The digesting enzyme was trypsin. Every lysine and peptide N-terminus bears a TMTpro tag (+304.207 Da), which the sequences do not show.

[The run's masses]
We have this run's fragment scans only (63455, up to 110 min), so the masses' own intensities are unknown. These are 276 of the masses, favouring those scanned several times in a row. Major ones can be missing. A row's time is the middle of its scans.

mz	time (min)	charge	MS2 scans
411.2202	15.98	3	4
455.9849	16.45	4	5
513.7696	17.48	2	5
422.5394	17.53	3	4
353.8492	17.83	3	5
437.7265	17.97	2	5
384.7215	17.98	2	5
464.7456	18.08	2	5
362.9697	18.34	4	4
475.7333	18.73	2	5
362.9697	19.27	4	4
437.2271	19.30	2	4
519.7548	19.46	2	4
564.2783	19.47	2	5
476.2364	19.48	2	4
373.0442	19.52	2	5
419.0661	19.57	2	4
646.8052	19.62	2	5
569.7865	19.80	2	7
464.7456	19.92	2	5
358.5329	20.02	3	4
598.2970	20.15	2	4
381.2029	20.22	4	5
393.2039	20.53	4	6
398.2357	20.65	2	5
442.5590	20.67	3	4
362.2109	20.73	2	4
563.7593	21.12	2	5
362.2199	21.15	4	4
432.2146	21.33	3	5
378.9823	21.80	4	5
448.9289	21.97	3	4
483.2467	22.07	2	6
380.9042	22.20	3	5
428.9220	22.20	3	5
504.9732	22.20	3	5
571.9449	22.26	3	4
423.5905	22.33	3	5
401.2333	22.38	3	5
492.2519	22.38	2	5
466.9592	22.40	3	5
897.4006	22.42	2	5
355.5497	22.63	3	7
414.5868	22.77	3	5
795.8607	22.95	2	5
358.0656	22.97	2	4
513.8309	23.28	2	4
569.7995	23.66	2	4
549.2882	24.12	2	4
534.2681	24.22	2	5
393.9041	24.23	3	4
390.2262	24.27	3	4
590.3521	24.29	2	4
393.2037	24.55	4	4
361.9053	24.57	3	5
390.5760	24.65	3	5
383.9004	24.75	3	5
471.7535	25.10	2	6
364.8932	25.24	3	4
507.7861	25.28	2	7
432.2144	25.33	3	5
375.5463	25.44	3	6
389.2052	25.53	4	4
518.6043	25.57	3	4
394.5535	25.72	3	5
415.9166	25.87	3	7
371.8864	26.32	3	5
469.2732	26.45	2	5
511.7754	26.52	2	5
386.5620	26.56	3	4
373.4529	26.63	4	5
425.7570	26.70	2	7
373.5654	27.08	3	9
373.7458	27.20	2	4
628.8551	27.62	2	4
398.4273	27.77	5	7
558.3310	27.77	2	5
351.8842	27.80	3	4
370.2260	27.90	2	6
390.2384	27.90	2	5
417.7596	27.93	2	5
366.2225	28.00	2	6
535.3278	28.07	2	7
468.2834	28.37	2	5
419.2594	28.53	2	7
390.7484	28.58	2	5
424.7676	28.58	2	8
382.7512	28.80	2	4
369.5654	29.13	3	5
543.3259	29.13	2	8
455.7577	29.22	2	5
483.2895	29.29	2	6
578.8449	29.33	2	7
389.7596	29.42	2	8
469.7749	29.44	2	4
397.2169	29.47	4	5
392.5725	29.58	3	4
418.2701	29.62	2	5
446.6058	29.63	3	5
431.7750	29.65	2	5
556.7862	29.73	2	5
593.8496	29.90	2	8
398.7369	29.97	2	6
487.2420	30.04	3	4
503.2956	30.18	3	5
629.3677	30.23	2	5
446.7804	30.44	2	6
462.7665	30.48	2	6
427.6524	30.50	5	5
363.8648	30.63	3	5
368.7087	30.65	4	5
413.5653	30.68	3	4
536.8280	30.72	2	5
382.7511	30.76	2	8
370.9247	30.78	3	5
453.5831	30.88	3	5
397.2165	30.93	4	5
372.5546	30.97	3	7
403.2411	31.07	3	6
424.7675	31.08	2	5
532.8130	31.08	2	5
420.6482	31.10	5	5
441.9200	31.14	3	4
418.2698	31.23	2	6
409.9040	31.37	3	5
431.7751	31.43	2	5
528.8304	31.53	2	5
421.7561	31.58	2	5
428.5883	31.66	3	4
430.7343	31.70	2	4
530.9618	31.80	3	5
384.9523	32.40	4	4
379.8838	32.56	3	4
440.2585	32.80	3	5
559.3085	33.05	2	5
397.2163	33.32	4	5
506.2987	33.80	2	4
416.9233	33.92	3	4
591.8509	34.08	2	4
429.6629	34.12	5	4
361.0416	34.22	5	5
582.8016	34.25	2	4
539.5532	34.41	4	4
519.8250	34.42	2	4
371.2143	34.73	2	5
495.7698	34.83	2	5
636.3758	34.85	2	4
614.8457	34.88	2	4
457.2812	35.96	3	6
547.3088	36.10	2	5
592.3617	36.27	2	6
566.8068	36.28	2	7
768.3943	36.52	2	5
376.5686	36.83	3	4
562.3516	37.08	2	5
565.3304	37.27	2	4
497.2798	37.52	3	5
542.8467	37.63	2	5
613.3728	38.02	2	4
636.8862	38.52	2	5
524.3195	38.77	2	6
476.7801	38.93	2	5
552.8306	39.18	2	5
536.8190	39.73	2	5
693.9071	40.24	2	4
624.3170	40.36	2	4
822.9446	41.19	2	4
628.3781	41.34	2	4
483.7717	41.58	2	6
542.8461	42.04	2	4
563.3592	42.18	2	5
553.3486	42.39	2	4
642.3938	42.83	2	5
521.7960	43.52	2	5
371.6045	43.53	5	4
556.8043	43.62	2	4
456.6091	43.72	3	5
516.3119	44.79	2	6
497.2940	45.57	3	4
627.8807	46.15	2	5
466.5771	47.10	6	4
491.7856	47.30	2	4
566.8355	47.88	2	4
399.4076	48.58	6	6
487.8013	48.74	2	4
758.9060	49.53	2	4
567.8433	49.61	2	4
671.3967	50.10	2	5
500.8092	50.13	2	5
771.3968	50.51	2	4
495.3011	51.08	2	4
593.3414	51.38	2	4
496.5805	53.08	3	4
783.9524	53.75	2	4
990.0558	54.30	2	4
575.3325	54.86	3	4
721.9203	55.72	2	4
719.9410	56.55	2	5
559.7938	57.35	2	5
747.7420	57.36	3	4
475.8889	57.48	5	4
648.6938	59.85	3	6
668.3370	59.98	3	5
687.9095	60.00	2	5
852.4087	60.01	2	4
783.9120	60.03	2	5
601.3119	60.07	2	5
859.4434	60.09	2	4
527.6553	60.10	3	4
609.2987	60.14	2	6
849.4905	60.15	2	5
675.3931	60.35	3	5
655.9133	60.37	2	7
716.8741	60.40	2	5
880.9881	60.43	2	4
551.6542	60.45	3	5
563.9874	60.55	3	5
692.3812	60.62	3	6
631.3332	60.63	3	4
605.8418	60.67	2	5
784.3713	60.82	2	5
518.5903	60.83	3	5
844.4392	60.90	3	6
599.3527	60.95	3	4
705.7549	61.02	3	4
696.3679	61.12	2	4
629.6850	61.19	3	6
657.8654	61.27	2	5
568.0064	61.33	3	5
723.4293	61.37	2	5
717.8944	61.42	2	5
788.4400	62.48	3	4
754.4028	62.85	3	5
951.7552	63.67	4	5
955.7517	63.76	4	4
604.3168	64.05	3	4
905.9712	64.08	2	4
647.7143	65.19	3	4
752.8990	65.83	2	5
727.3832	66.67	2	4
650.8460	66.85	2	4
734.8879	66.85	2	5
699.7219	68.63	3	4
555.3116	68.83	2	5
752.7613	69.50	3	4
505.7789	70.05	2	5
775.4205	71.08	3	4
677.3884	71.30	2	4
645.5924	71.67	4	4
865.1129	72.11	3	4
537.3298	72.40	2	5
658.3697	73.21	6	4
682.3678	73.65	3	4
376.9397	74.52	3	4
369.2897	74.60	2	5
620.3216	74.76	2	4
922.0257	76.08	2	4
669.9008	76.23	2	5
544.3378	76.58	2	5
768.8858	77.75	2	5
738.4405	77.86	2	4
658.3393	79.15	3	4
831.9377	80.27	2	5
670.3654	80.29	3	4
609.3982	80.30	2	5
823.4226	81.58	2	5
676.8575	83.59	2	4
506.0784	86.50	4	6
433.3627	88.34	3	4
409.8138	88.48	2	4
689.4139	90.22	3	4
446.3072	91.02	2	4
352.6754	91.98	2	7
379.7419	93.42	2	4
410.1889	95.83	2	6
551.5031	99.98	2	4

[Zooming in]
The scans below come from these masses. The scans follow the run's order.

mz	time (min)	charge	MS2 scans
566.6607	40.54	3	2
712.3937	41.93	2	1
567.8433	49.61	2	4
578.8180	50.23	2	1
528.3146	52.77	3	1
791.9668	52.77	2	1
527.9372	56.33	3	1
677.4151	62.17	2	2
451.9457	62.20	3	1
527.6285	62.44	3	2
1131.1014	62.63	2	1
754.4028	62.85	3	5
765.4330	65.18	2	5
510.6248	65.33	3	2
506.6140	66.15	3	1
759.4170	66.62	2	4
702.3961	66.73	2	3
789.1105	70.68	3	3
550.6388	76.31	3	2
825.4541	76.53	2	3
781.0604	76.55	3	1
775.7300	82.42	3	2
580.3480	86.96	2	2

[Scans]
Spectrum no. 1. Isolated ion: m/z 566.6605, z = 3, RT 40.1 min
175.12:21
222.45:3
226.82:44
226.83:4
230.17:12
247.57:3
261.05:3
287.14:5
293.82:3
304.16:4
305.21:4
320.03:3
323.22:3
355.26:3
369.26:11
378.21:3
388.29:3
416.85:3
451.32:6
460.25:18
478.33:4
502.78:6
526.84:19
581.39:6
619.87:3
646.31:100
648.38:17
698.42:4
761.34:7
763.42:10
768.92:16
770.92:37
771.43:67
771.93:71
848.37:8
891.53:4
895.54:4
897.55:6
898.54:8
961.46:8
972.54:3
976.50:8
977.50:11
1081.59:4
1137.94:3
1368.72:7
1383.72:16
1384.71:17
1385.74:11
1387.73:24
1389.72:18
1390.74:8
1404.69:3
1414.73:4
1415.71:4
Peak identities: 175.12 y1+, 304.16 y2+, 460.25 y4+, 646.31 y6+, 761.34 y7+, 848.37 y8+, 961.46 y9+, 369.26 b1++, 526.84 b4++, 619.87 b6++, 648.38 b7++, 287.14 y2-NH3+, 305.21 intact tag
Plausible peptides: {"KISN(deam)GEGVER": "secure"}

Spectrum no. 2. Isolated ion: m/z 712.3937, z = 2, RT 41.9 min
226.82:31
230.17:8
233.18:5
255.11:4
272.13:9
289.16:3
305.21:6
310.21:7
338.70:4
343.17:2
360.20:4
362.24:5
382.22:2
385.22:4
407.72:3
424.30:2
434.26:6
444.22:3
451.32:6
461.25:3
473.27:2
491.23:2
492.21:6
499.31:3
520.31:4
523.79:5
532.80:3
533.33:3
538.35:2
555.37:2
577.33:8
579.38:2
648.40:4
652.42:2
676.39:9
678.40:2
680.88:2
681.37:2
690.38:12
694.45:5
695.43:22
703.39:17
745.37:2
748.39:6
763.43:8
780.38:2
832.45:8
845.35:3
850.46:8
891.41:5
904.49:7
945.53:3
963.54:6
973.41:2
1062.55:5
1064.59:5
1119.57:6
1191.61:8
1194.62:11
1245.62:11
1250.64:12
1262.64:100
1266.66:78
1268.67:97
Peak identities: 289.16 y2+, 360.20 y3+, 461.25 y4+, 748.39 y7+, 904.49 y9+, 1062.55 y11+, 362.24 b1+, 520.31 b3+, 577.33 b4+, 676.39 b5+, 763.43 b6+, 850.46 b7+, 963.54 b8+, 1064.59 b9+, 272.13 y2-NH3+, 343.17 y3-NH3+, 444.22 y4-NH3+, 832.45 b7-H2O+, 945.53 b8-H2O+, 648.40 a5+, 703.39 precursor-H2O++, 305.21 intact tag
Plausible peptides: {"GGTGVSSLTANR": "secure"}

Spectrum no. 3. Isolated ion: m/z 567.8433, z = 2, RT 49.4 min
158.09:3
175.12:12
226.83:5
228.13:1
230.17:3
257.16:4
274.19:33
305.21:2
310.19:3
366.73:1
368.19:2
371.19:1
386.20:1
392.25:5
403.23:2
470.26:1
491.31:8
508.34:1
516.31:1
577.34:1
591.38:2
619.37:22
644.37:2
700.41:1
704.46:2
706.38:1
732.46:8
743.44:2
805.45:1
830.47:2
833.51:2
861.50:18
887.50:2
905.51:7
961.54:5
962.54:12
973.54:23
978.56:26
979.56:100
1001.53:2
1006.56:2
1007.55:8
Peak identities: 175.12 y1+, 274.19 y2+, 403.23 y3+, 516.31 y4+, 644.37 y5+, 743.44 y6+, 392.25 b1+, 491.31 b2+, 619.37 b3+, 732.46 b4+, 861.50 b5+, 158.09 y1-NH3+, 257.16 y2-NH3+, 386.20 y3-NH3+, 591.38 a3+, 704.46 a4+, 833.51 a5+, 371.19 internal QIE, 470.26 internal VQIE, 305.21 intact tag
Plausible peptides: {"SVQIEVR": "secure"}

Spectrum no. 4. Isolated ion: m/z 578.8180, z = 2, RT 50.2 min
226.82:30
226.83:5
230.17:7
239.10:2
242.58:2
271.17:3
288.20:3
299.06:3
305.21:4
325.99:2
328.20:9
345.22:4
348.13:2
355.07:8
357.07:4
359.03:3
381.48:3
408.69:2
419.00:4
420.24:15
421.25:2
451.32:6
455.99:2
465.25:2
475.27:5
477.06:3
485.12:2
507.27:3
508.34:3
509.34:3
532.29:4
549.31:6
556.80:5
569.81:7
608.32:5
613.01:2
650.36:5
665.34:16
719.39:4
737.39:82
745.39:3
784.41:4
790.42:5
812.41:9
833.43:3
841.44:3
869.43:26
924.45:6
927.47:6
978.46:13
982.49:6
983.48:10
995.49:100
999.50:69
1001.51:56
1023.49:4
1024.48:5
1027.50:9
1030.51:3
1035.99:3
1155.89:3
Peak identities: 288.20 y2+, 345.22 y3+, 549.31 y5+, 650.36 y6+, 737.39 y7+, 420.24 b1+, 507.27 b2+, 608.32 b3+, 665.34 b4+, 812.41 b5+, 869.43 b6+, 271.17 y2-NH3+, 328.20 y3-NH3+, 475.27 y4-NH3+, 532.29 y5-NH3+, 719.39 y7-H2O+, 784.41 a5+, 841.44 a6+, 569.81 precursor-H2O++, 305.21 intact tag
Plausible peptides: {"DSTGFGIR": "secure"}

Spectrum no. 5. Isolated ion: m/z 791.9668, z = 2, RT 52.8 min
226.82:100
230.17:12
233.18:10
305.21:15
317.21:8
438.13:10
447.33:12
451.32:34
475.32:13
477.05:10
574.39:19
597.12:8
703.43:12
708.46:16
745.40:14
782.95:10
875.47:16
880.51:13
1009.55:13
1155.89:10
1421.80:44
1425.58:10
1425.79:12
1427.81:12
Peak identities: 451.32 y1+, 708.46 y4+, 880.51 y6+, 1009.55 y7+, 475.32 b2+, 574.39 b3+, 703.43 b4+, 875.47 b6+, 447.33 a2+, 782.95 precursor-H2O++, 305.21 intact tag
Plausible peptides: {"GIVEGDGTVK": "secure"}

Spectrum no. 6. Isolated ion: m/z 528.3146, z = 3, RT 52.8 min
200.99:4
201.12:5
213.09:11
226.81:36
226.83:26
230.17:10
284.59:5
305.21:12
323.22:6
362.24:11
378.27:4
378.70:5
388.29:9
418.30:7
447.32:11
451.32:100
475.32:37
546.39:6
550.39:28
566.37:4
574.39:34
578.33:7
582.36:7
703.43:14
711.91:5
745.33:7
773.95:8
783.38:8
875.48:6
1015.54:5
The same neutral mass as scan 5, at another charge and at about the same time. Shared peaks include scan 5's b2+, b3+, b4+, b6+ and y1+.
Peak identities: 451.32 y1+, 550.39 y2+, 362.24 b1+, 475.32 b2+, 574.39 b3+, 703.43 b4+, 875.48 b6+, 1015.54 b8-H2O+, 447.32 a2+, 546.39 a3+, 201.12 internal TV, 305.21 intact tag
Plausible peptides: {"GIVEGDGTVK": "secure"}

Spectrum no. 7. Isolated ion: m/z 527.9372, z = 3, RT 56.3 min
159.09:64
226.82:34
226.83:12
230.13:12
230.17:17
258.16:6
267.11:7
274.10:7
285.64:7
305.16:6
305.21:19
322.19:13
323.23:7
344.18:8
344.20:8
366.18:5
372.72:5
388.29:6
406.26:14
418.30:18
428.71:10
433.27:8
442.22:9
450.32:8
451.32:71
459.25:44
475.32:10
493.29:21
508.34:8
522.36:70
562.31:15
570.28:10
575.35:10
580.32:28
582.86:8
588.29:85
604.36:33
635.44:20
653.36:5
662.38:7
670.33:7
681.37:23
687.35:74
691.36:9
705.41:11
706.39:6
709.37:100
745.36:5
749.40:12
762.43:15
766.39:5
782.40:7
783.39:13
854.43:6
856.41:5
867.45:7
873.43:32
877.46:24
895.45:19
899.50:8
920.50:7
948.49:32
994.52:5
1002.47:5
Peak identities: 322.19 y2+, 459.25 y3+, 230.13 y3++, 588.29 y4+, 687.35 y5+, 344.18 y5++, 873.43 y6+, 406.26 b1+, 493.29 b2+, 709.37 b4+, 895.45 b5+, 994.52 b6+, 305.16 y2-NH3+, 442.22 y3-NH3+, 570.28 y4-H2O+, 285.64 y4-H2O++, 670.33 y5-NH3+, 856.41 y6-NH3+, 428.71 y6-NH3++, 691.36 b4-H2O+, 681.37 a4+, 867.45 a5+, 267.11 internal EH, 366.18 internal VEH, 159.09 immonium W, 305.21 intact tag
Plausible peptides: {"TSSEWVEHFR": "secure"}

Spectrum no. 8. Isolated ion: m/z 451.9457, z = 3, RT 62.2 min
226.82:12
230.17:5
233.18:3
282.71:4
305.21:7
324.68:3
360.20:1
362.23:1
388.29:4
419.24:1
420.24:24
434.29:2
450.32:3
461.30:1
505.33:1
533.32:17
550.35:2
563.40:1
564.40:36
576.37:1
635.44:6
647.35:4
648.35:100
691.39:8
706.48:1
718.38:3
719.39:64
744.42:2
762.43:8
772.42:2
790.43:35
Peak identities: 564.40 y2+, 282.71 y2++, 635.44 y3+, 706.48 y4+, 420.24 b1+, 533.32 b2+, 648.35 b3+, 719.39 b4+, 790.43 b5+, 434.29 y1-NH3+, 772.42 b5-H2O+, 505.33 a2+, 691.39 a4+, 762.43 a5+, 305.21 intact tag
Plausible peptides: {"DLDAALK": "favoured", "DLDAAIK": "outside chance"}
The sequence fits with Ile and with Leu.

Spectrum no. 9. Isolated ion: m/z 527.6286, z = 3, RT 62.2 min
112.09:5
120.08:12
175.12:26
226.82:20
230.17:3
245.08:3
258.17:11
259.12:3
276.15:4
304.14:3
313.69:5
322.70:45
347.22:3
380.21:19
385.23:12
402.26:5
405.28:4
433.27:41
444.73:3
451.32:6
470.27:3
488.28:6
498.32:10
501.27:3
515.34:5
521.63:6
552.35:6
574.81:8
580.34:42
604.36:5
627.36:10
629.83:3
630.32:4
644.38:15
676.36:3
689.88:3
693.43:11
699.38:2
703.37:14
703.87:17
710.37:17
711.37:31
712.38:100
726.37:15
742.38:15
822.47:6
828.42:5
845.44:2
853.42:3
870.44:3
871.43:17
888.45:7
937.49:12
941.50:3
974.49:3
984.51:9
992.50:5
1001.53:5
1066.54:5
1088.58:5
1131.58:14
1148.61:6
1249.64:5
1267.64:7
Peak identities: 175.12 y1+, 402.26 y3+, 515.34 y4+, 258.17 y4++, 644.38 y5+, 322.70 y5++, 380.21 y6++, 888.45 y7+, 444.73 y7++, 1001.53 y8+, 501.27 y8++, 1148.61 y9+, 574.81 y9++, 433.27 b1+, 580.34 b2+, 693.43 b3+, 822.47 b4+, 937.49 b5+, 1066.54 b6+, 385.23 y3-NH3+, 498.32 y4-NH3+, 627.36 y5-NH3+, 313.69 y5-H2O++, 742.38 y6-NH3+, 870.44 y7-H2O+, 871.43 y7-NH3+, 984.51 y8-NH3+, 1131.58 y9-NH3+, 405.28 a1+, 552.35 a2+, 521.63 precursor-H2O+++, 245.08 internal ED, 470.27 internal ELAR, 112.09 immonium R-NH3, 120.08 immonium F
Plausible peptides: {"QFLEDELARR": "secure"}

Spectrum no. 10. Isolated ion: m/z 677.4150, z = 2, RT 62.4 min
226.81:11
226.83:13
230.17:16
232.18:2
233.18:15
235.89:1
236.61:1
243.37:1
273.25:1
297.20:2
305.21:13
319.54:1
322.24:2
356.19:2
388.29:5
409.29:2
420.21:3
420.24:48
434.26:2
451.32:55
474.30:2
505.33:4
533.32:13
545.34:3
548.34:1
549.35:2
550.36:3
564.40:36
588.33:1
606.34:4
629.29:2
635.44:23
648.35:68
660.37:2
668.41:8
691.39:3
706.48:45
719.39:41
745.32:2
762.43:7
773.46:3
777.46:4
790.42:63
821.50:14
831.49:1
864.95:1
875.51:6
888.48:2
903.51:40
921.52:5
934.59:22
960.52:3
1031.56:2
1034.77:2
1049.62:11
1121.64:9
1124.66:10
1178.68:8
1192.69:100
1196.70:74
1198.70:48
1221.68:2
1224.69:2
Peak identities: 451.32 y1+, 564.40 y2+, 635.44 y3+, 706.48 y4+, 821.50 y5+, 934.59 y6+, 420.24 b1+, 533.32 b2+, 648.35 b3+, 719.39 b4+, 790.42 b5+, 903.51 b6+, 505.33 a2+, 691.39 a4+, 762.43 a5+, 875.51 a6+, 668.41 precursor-H2O++, 305.21 intact tag
Plausible peptides: {"DLDAALK": "favoured", "DLDAAIK": "outside chance"}
The sequence fits with Ile and with Leu.

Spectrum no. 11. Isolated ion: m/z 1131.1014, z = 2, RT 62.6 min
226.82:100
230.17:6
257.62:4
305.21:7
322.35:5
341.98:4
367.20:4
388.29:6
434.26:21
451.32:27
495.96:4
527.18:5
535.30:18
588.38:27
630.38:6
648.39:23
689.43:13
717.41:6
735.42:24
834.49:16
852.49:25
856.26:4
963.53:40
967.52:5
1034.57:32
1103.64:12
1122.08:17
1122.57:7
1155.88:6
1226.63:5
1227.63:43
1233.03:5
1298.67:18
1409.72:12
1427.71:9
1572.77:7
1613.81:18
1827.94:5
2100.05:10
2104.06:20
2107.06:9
Peak identities: 451.32 y1+, 588.38 y2+, 689.43 y3+, 852.49 y4+, 967.52 y5+, 1227.63 y7+, 1298.67 y8+, 1427.71 y9+, 1613.81 y11+, 1827.94 y13+, 434.26 b1+, 535.30 b2+, 648.39 b3+, 735.42 b4+, 834.49 b5+, 963.53 b6+, 1034.57 b7+, 1409.72 b10+, 1572.77 b11+, 630.38 b3-H2O+, 717.41 b4-H2O+, 1122.08 precursor-H2O++, 305.21 intact tag
Plausible peptides: {"ETISVEAPYDYTHK": "secure"}

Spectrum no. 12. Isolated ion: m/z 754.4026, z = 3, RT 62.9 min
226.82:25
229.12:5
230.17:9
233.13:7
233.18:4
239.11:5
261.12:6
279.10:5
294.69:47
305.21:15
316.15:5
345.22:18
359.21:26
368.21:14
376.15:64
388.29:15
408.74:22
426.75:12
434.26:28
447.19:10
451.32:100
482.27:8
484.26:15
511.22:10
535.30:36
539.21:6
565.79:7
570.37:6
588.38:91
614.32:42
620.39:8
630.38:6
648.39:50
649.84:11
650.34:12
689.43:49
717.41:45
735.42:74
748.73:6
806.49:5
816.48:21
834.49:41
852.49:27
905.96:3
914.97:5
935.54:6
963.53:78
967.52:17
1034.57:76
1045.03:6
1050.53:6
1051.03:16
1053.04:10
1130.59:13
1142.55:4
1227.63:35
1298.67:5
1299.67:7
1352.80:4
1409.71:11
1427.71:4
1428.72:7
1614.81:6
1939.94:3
The same neutral mass as scan 11, in a different charge state and at about the same time. The peaks in common include scan 11's y1+, y2+, y3+, y4+, y5+, y7+, y8+ and y9+.
Peak identities: 451.32 y1+, 588.38 y2+, 294.69 y2++, 689.43 y3+, 345.22 y3++, 852.49 y4+, 426.75 y4++, 967.52 y5+, 484.26 y5++, 1130.59 y6+, 565.79 y6++, 1227.63 y7+, 614.32 y7++, 1298.67 y8+, 649.84 y8++, 1427.71 y9+, 434.26 b1+, 535.30 b2+, 648.39 b3+, 735.42 b4+, 834.49 b5+, 963.53 b6+, 1034.57 b7+, 1409.71 b10+, 570.37 y2-H2O+, 630.38 b3-H2O+, 717.41 b4-H2O+, 816.48 b5-H2O+, 620.39 a3+, 806.49 a5+, 935.54 a6+, 748.73 precursor-NH3+++, 229.12 internal VE, 233.13 internal PY-CO, 239.11 internal TH, 261.12 internal PY, 279.10 internal YD, 316.15 internal SVE, 376.15 internal PYD, 447.19 internal APYD, 539.21 internal PYDY, 305.21 intact tag, 650.34 y8++ isotope, 1299.67 y8+ isotope
Plausible peptides: {"ETISVEAPYDYTHK": "secure"}

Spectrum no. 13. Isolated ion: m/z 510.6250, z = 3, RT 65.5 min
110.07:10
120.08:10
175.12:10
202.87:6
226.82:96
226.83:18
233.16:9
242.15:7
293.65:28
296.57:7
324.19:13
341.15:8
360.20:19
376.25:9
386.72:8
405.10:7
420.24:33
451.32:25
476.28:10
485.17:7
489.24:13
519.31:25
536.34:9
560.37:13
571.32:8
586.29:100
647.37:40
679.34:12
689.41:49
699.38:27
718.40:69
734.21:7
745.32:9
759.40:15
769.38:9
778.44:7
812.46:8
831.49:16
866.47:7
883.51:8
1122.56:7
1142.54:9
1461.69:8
Peak identities: 175.12 y1+, 360.20 y3+, 489.24 y4+, 586.29 y5+, 293.65 y5++, 699.38 y6+, 812.46 y7+, 883.51 y8+, 420.24 b1+, 519.31 b2+, 647.37 b3+, 718.40 b4+, 831.49 b5+, 866.47 y8-NH3+, 341.15 internal PEN
Plausible peptides: {"DVQALLPENAR": "secure"}

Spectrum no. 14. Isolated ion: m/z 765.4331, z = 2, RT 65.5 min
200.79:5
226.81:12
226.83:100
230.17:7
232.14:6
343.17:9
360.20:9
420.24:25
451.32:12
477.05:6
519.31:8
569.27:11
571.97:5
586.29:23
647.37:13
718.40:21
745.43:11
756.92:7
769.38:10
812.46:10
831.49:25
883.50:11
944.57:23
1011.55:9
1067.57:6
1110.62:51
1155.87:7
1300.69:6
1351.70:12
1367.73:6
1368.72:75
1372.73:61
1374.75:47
The same neutral mass as scan 13, at another charge and at about the same time. The peaks in common include that scan's b2+, b3+, b4+, b5+, y3+, y5+, y7+ and y8+.
Peak identities: 360.20 y3+, 586.29 y5+, 812.46 y7+, 883.50 y8+, 1011.55 y9+, 1110.62 y10+, 420.24 b1+, 519.31 b2+, 647.37 b3+, 718.40 b4+, 831.49 b5+, 944.57 b6+, 343.17 y3-NH3+, 569.27 y5-NH3+, 756.92 precursor-NH3++
Plausible peptides: {"DVQALLPENAR": "secure"}

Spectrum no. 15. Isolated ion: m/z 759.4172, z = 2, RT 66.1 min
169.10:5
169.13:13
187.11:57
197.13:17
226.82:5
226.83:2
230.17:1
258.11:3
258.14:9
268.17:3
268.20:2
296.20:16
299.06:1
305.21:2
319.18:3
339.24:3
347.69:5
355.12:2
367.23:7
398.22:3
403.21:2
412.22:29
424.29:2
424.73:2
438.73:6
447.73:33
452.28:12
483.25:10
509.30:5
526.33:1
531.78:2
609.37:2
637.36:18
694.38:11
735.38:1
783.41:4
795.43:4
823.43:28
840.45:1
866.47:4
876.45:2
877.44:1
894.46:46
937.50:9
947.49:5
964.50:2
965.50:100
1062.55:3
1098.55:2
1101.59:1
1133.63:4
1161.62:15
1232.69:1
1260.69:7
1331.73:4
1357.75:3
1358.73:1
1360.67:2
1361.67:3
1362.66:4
Peak identities: 187.11 y2+, 258.14 y3+, 452.28 b1+, 509.30 b2+, 637.36 b3+, 694.38 b4+, 823.43 b5+, 894.46 b6+, 965.50 b7+, 1062.55 b8+, 1161.62 b9+, 1260.69 b10+, 1331.73 b11+, 169.10 y2-H2O+, 876.45 b6-H2O+, 877.44 b6-NH3+, 947.49 b7-H2O+, 424.29 a1+, 609.37 a3+, 795.43 a5+, 866.47 a6+, 937.50 a7+, 1133.63 a9+, 1232.69 a10+, 169.13 internal PV-CO, 197.13 internal PV, 258.11 internal GEA, 268.17 internal APV, 296.20 internal PVV, 367.23 internal APVV, 305.21 intact tag
Plausible peptides: {"FGQGEAAPVVAPA": "secure"}

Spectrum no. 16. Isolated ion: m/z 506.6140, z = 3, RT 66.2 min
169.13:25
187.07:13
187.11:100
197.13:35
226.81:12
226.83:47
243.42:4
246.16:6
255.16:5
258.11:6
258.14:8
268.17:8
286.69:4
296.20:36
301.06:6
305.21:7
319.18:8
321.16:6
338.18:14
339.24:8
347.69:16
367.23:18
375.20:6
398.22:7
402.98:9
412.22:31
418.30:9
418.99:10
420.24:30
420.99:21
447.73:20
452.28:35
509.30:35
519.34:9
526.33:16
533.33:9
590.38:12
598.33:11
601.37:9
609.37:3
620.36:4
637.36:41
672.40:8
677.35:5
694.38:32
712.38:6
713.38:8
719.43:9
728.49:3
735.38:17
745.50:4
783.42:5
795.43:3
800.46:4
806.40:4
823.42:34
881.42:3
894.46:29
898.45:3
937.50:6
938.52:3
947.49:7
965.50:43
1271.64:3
Same neutral mass as scan 15, in a different charge state and at about the same time. Shared peaks include that scan's b2+, b3+, b4+, b5+, b6+, b7+, y2+ and y3+.
Peak identities: 187.11 y2+, 258.14 y3+, 452.28 b1+, 509.30 b2+, 637.36 b3+, 694.38 b4+, 823.42 b5+, 894.46 b6+, 965.50 b7+, 677.35 b4-NH3+, 806.40 b5-NH3+, 947.49 b7-H2O+, 609.37 a3+, 795.43 a5+, 937.50 a7+, 258.11 internal GEA, 268.17 internal APV, 296.20 internal PVV, 367.23 internal APVV, 305.21 intact tag
Plausible peptides: {"FGQGEAAPVVAPA": "secure"}

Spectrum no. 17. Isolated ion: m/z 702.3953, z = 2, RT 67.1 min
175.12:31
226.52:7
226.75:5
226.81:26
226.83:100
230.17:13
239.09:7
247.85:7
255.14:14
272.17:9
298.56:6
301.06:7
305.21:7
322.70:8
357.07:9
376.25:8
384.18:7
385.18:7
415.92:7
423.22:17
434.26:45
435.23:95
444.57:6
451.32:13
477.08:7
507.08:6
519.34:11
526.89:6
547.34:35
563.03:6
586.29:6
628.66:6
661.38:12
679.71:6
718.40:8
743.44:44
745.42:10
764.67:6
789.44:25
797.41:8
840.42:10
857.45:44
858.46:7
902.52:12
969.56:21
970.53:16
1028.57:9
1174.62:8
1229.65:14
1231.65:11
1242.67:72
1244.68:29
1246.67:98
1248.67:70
Peak identities: 175.12 y1+, 272.17 y2+, 435.23 y3+, 857.45 y7+, 970.53 y8+, 434.26 b1+, 547.34 b2+, 969.56 b6+, 255.14 y2-NH3+, 840.42 y7-NH3+, 519.34 a2+, 423.22 internal PPLD, 586.29 internal PPLDY, 305.21 intact tag
Plausible peptides: {"EIPPLDYPR": "secure"}

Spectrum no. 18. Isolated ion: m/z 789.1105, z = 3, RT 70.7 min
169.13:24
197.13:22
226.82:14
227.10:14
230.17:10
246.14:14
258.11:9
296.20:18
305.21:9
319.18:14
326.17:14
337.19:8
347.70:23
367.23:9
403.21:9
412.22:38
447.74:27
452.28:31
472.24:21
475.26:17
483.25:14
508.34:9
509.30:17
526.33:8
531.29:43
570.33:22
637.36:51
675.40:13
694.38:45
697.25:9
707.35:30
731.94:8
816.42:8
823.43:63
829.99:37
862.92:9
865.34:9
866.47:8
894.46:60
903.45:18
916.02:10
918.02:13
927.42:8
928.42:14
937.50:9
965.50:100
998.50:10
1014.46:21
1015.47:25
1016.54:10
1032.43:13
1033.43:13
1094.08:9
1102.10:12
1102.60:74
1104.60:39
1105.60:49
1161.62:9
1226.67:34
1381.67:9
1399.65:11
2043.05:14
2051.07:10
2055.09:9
Peak identities: 531.29 y4+, 816.42 y7+, 903.45 y8+, 1016.54 y9+, 1226.67 y11+, 829.99 y12++, 916.02 y14++, 707.35 b4+, 570.33 b5++, 675.40 b7++, 731.94 b8++, 918.02 b12++, 305.21 intact tag
Plausible peptides: {"TEGDKPILSGIDNLER": "probable"}

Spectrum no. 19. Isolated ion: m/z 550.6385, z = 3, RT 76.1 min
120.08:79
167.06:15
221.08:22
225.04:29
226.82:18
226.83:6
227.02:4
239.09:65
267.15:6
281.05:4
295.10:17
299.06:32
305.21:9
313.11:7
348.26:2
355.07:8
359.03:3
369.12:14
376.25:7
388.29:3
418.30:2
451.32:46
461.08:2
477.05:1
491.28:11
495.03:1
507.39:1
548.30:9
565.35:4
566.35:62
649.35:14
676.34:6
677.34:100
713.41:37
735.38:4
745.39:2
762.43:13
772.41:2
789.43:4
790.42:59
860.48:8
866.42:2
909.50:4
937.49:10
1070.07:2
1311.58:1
Peak identities: 451.32 y1+, 566.35 y2+, 713.41 y3+, 860.48 y4+, 376.25 b1+, 491.28 b2+, 548.30 b3+, 677.34 b4+, 790.42 b5+, 937.49 b6+, 772.41 b5-H2O+, 348.26 a1+, 649.35 a4+, 762.43 a5+, 909.50 a6+, 120.08 immonium F, 305.21 intact tag
Plausible peptides: {"ADGELFFDK": "secure"}

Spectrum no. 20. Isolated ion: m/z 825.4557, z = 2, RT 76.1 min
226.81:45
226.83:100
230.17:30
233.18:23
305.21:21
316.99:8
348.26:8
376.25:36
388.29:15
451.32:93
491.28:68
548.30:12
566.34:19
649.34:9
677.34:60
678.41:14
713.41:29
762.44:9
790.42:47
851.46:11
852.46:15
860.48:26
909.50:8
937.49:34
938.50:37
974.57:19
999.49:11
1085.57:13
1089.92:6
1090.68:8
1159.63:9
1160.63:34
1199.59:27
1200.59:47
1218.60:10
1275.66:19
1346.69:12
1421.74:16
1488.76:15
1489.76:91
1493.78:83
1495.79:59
The same neutral mass as scan 19, in a different charge state and at about the same time. The peaks in common include that scan's b3+, b4+, b5+, b6+, y1+, y2+, y3+ and y4+.
Peak identities: 451.32 y1+, 566.34 y2+, 713.41 y3+, 860.48 y4+, 1159.63 y7+, 376.25 b1+, 491.28 b2+, 548.30 b3+, 677.34 b4+, 790.42 b5+, 937.49 b6+, 1199.59 b8+, 348.26 a1+, 649.34 a4+, 909.50 a6+, 305.21 intact tag, 938.50 b6+ isotope
Plausible peptides: {"ADGELFFDK": "secure"}

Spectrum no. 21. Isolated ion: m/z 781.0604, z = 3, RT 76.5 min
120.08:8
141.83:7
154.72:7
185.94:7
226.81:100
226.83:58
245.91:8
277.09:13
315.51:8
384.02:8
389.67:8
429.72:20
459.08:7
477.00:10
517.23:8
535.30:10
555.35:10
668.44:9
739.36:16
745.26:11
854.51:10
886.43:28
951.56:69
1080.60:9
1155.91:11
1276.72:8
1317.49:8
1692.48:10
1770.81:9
Peak identities: 555.35 y5+, 668.44 y6+, 854.51 y8+, 951.56 y9+, 1080.60 y10+, 535.30 b2+, 739.36 b4+, 886.43 b5+, 120.08 immonium F
Plausible peptides: {"TEM(ox)GFM(ox)EVEPGEIALVPR": "probable"}

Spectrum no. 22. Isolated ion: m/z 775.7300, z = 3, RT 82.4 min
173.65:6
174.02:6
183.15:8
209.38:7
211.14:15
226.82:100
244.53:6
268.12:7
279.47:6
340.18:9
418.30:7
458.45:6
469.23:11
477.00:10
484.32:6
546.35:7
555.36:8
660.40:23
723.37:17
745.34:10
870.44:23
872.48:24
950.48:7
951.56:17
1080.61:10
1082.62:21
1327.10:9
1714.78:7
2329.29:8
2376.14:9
Compared with scan 21, this peptide measures about 15.99 Da lighter. The peaks in common include that scan's y5+, y9+ and y10+. Shifted by that mass: scan 21's b4+ to 723.37, b5+ to 870.44.
Peak identities: 484.32 y4+, 555.36 y5+, 951.56 y9+, 1080.61 y10+, 723.37 b4+, 870.44 b5+
Plausible peptides: {"TEMGFM(ox)EVEPGEIALVPR": "probable"}

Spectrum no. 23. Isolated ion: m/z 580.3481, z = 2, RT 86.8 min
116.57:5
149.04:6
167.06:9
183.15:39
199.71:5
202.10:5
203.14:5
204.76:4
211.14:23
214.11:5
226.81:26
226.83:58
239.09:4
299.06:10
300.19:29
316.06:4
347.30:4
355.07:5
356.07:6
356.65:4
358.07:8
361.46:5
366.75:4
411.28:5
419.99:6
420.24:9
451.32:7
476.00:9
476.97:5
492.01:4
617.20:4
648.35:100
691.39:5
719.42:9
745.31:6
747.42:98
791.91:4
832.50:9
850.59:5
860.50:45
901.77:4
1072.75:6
Peak identities: 203.14 y2+, 300.19 y3+, 420.24 b1+, 648.35 b3+, 747.42 b4+, 860.50 b5+, 719.42 a4+, 183.15 internal LP-CO, 211.14 internal LP
Plausible peptides: {"DLDVLPIA": "probable"}

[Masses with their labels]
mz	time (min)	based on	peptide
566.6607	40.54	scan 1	KISN(deam)GEGVER
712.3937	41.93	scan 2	GGTGVSSLTANR
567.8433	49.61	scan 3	SVQIEVR
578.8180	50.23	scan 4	DSTGFGIR
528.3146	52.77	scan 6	GIVEGDGTVK
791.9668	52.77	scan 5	GIVEGDGTVK
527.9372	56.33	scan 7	TSSEWVEHFR
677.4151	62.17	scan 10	DLDAALK (I or L uncertain)
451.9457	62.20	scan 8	DLDAALK (I or L uncertain)
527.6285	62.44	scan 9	QFLEDELARR
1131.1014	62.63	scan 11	ETISVEAPYDYTHK
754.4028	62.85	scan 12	ETISVEAPYDYTHK
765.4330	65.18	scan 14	DVQALLPENAR
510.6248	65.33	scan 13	DVQALLPENAR
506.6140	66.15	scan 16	FGQGEAAPVVAPA
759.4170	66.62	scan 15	FGQGEAAPVVAPA
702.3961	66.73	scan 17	EIPPLDYPR
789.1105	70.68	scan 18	TEGDKPILSGIDNLER
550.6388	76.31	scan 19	ADGELFFDK
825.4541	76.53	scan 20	ADGELFFDK
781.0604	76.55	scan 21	TEM(ox)GFM(ox)EVEPGEIALVPR
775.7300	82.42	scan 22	TEMGFM(ox)EVEPGEIALVPR
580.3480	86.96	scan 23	DLDVLPIA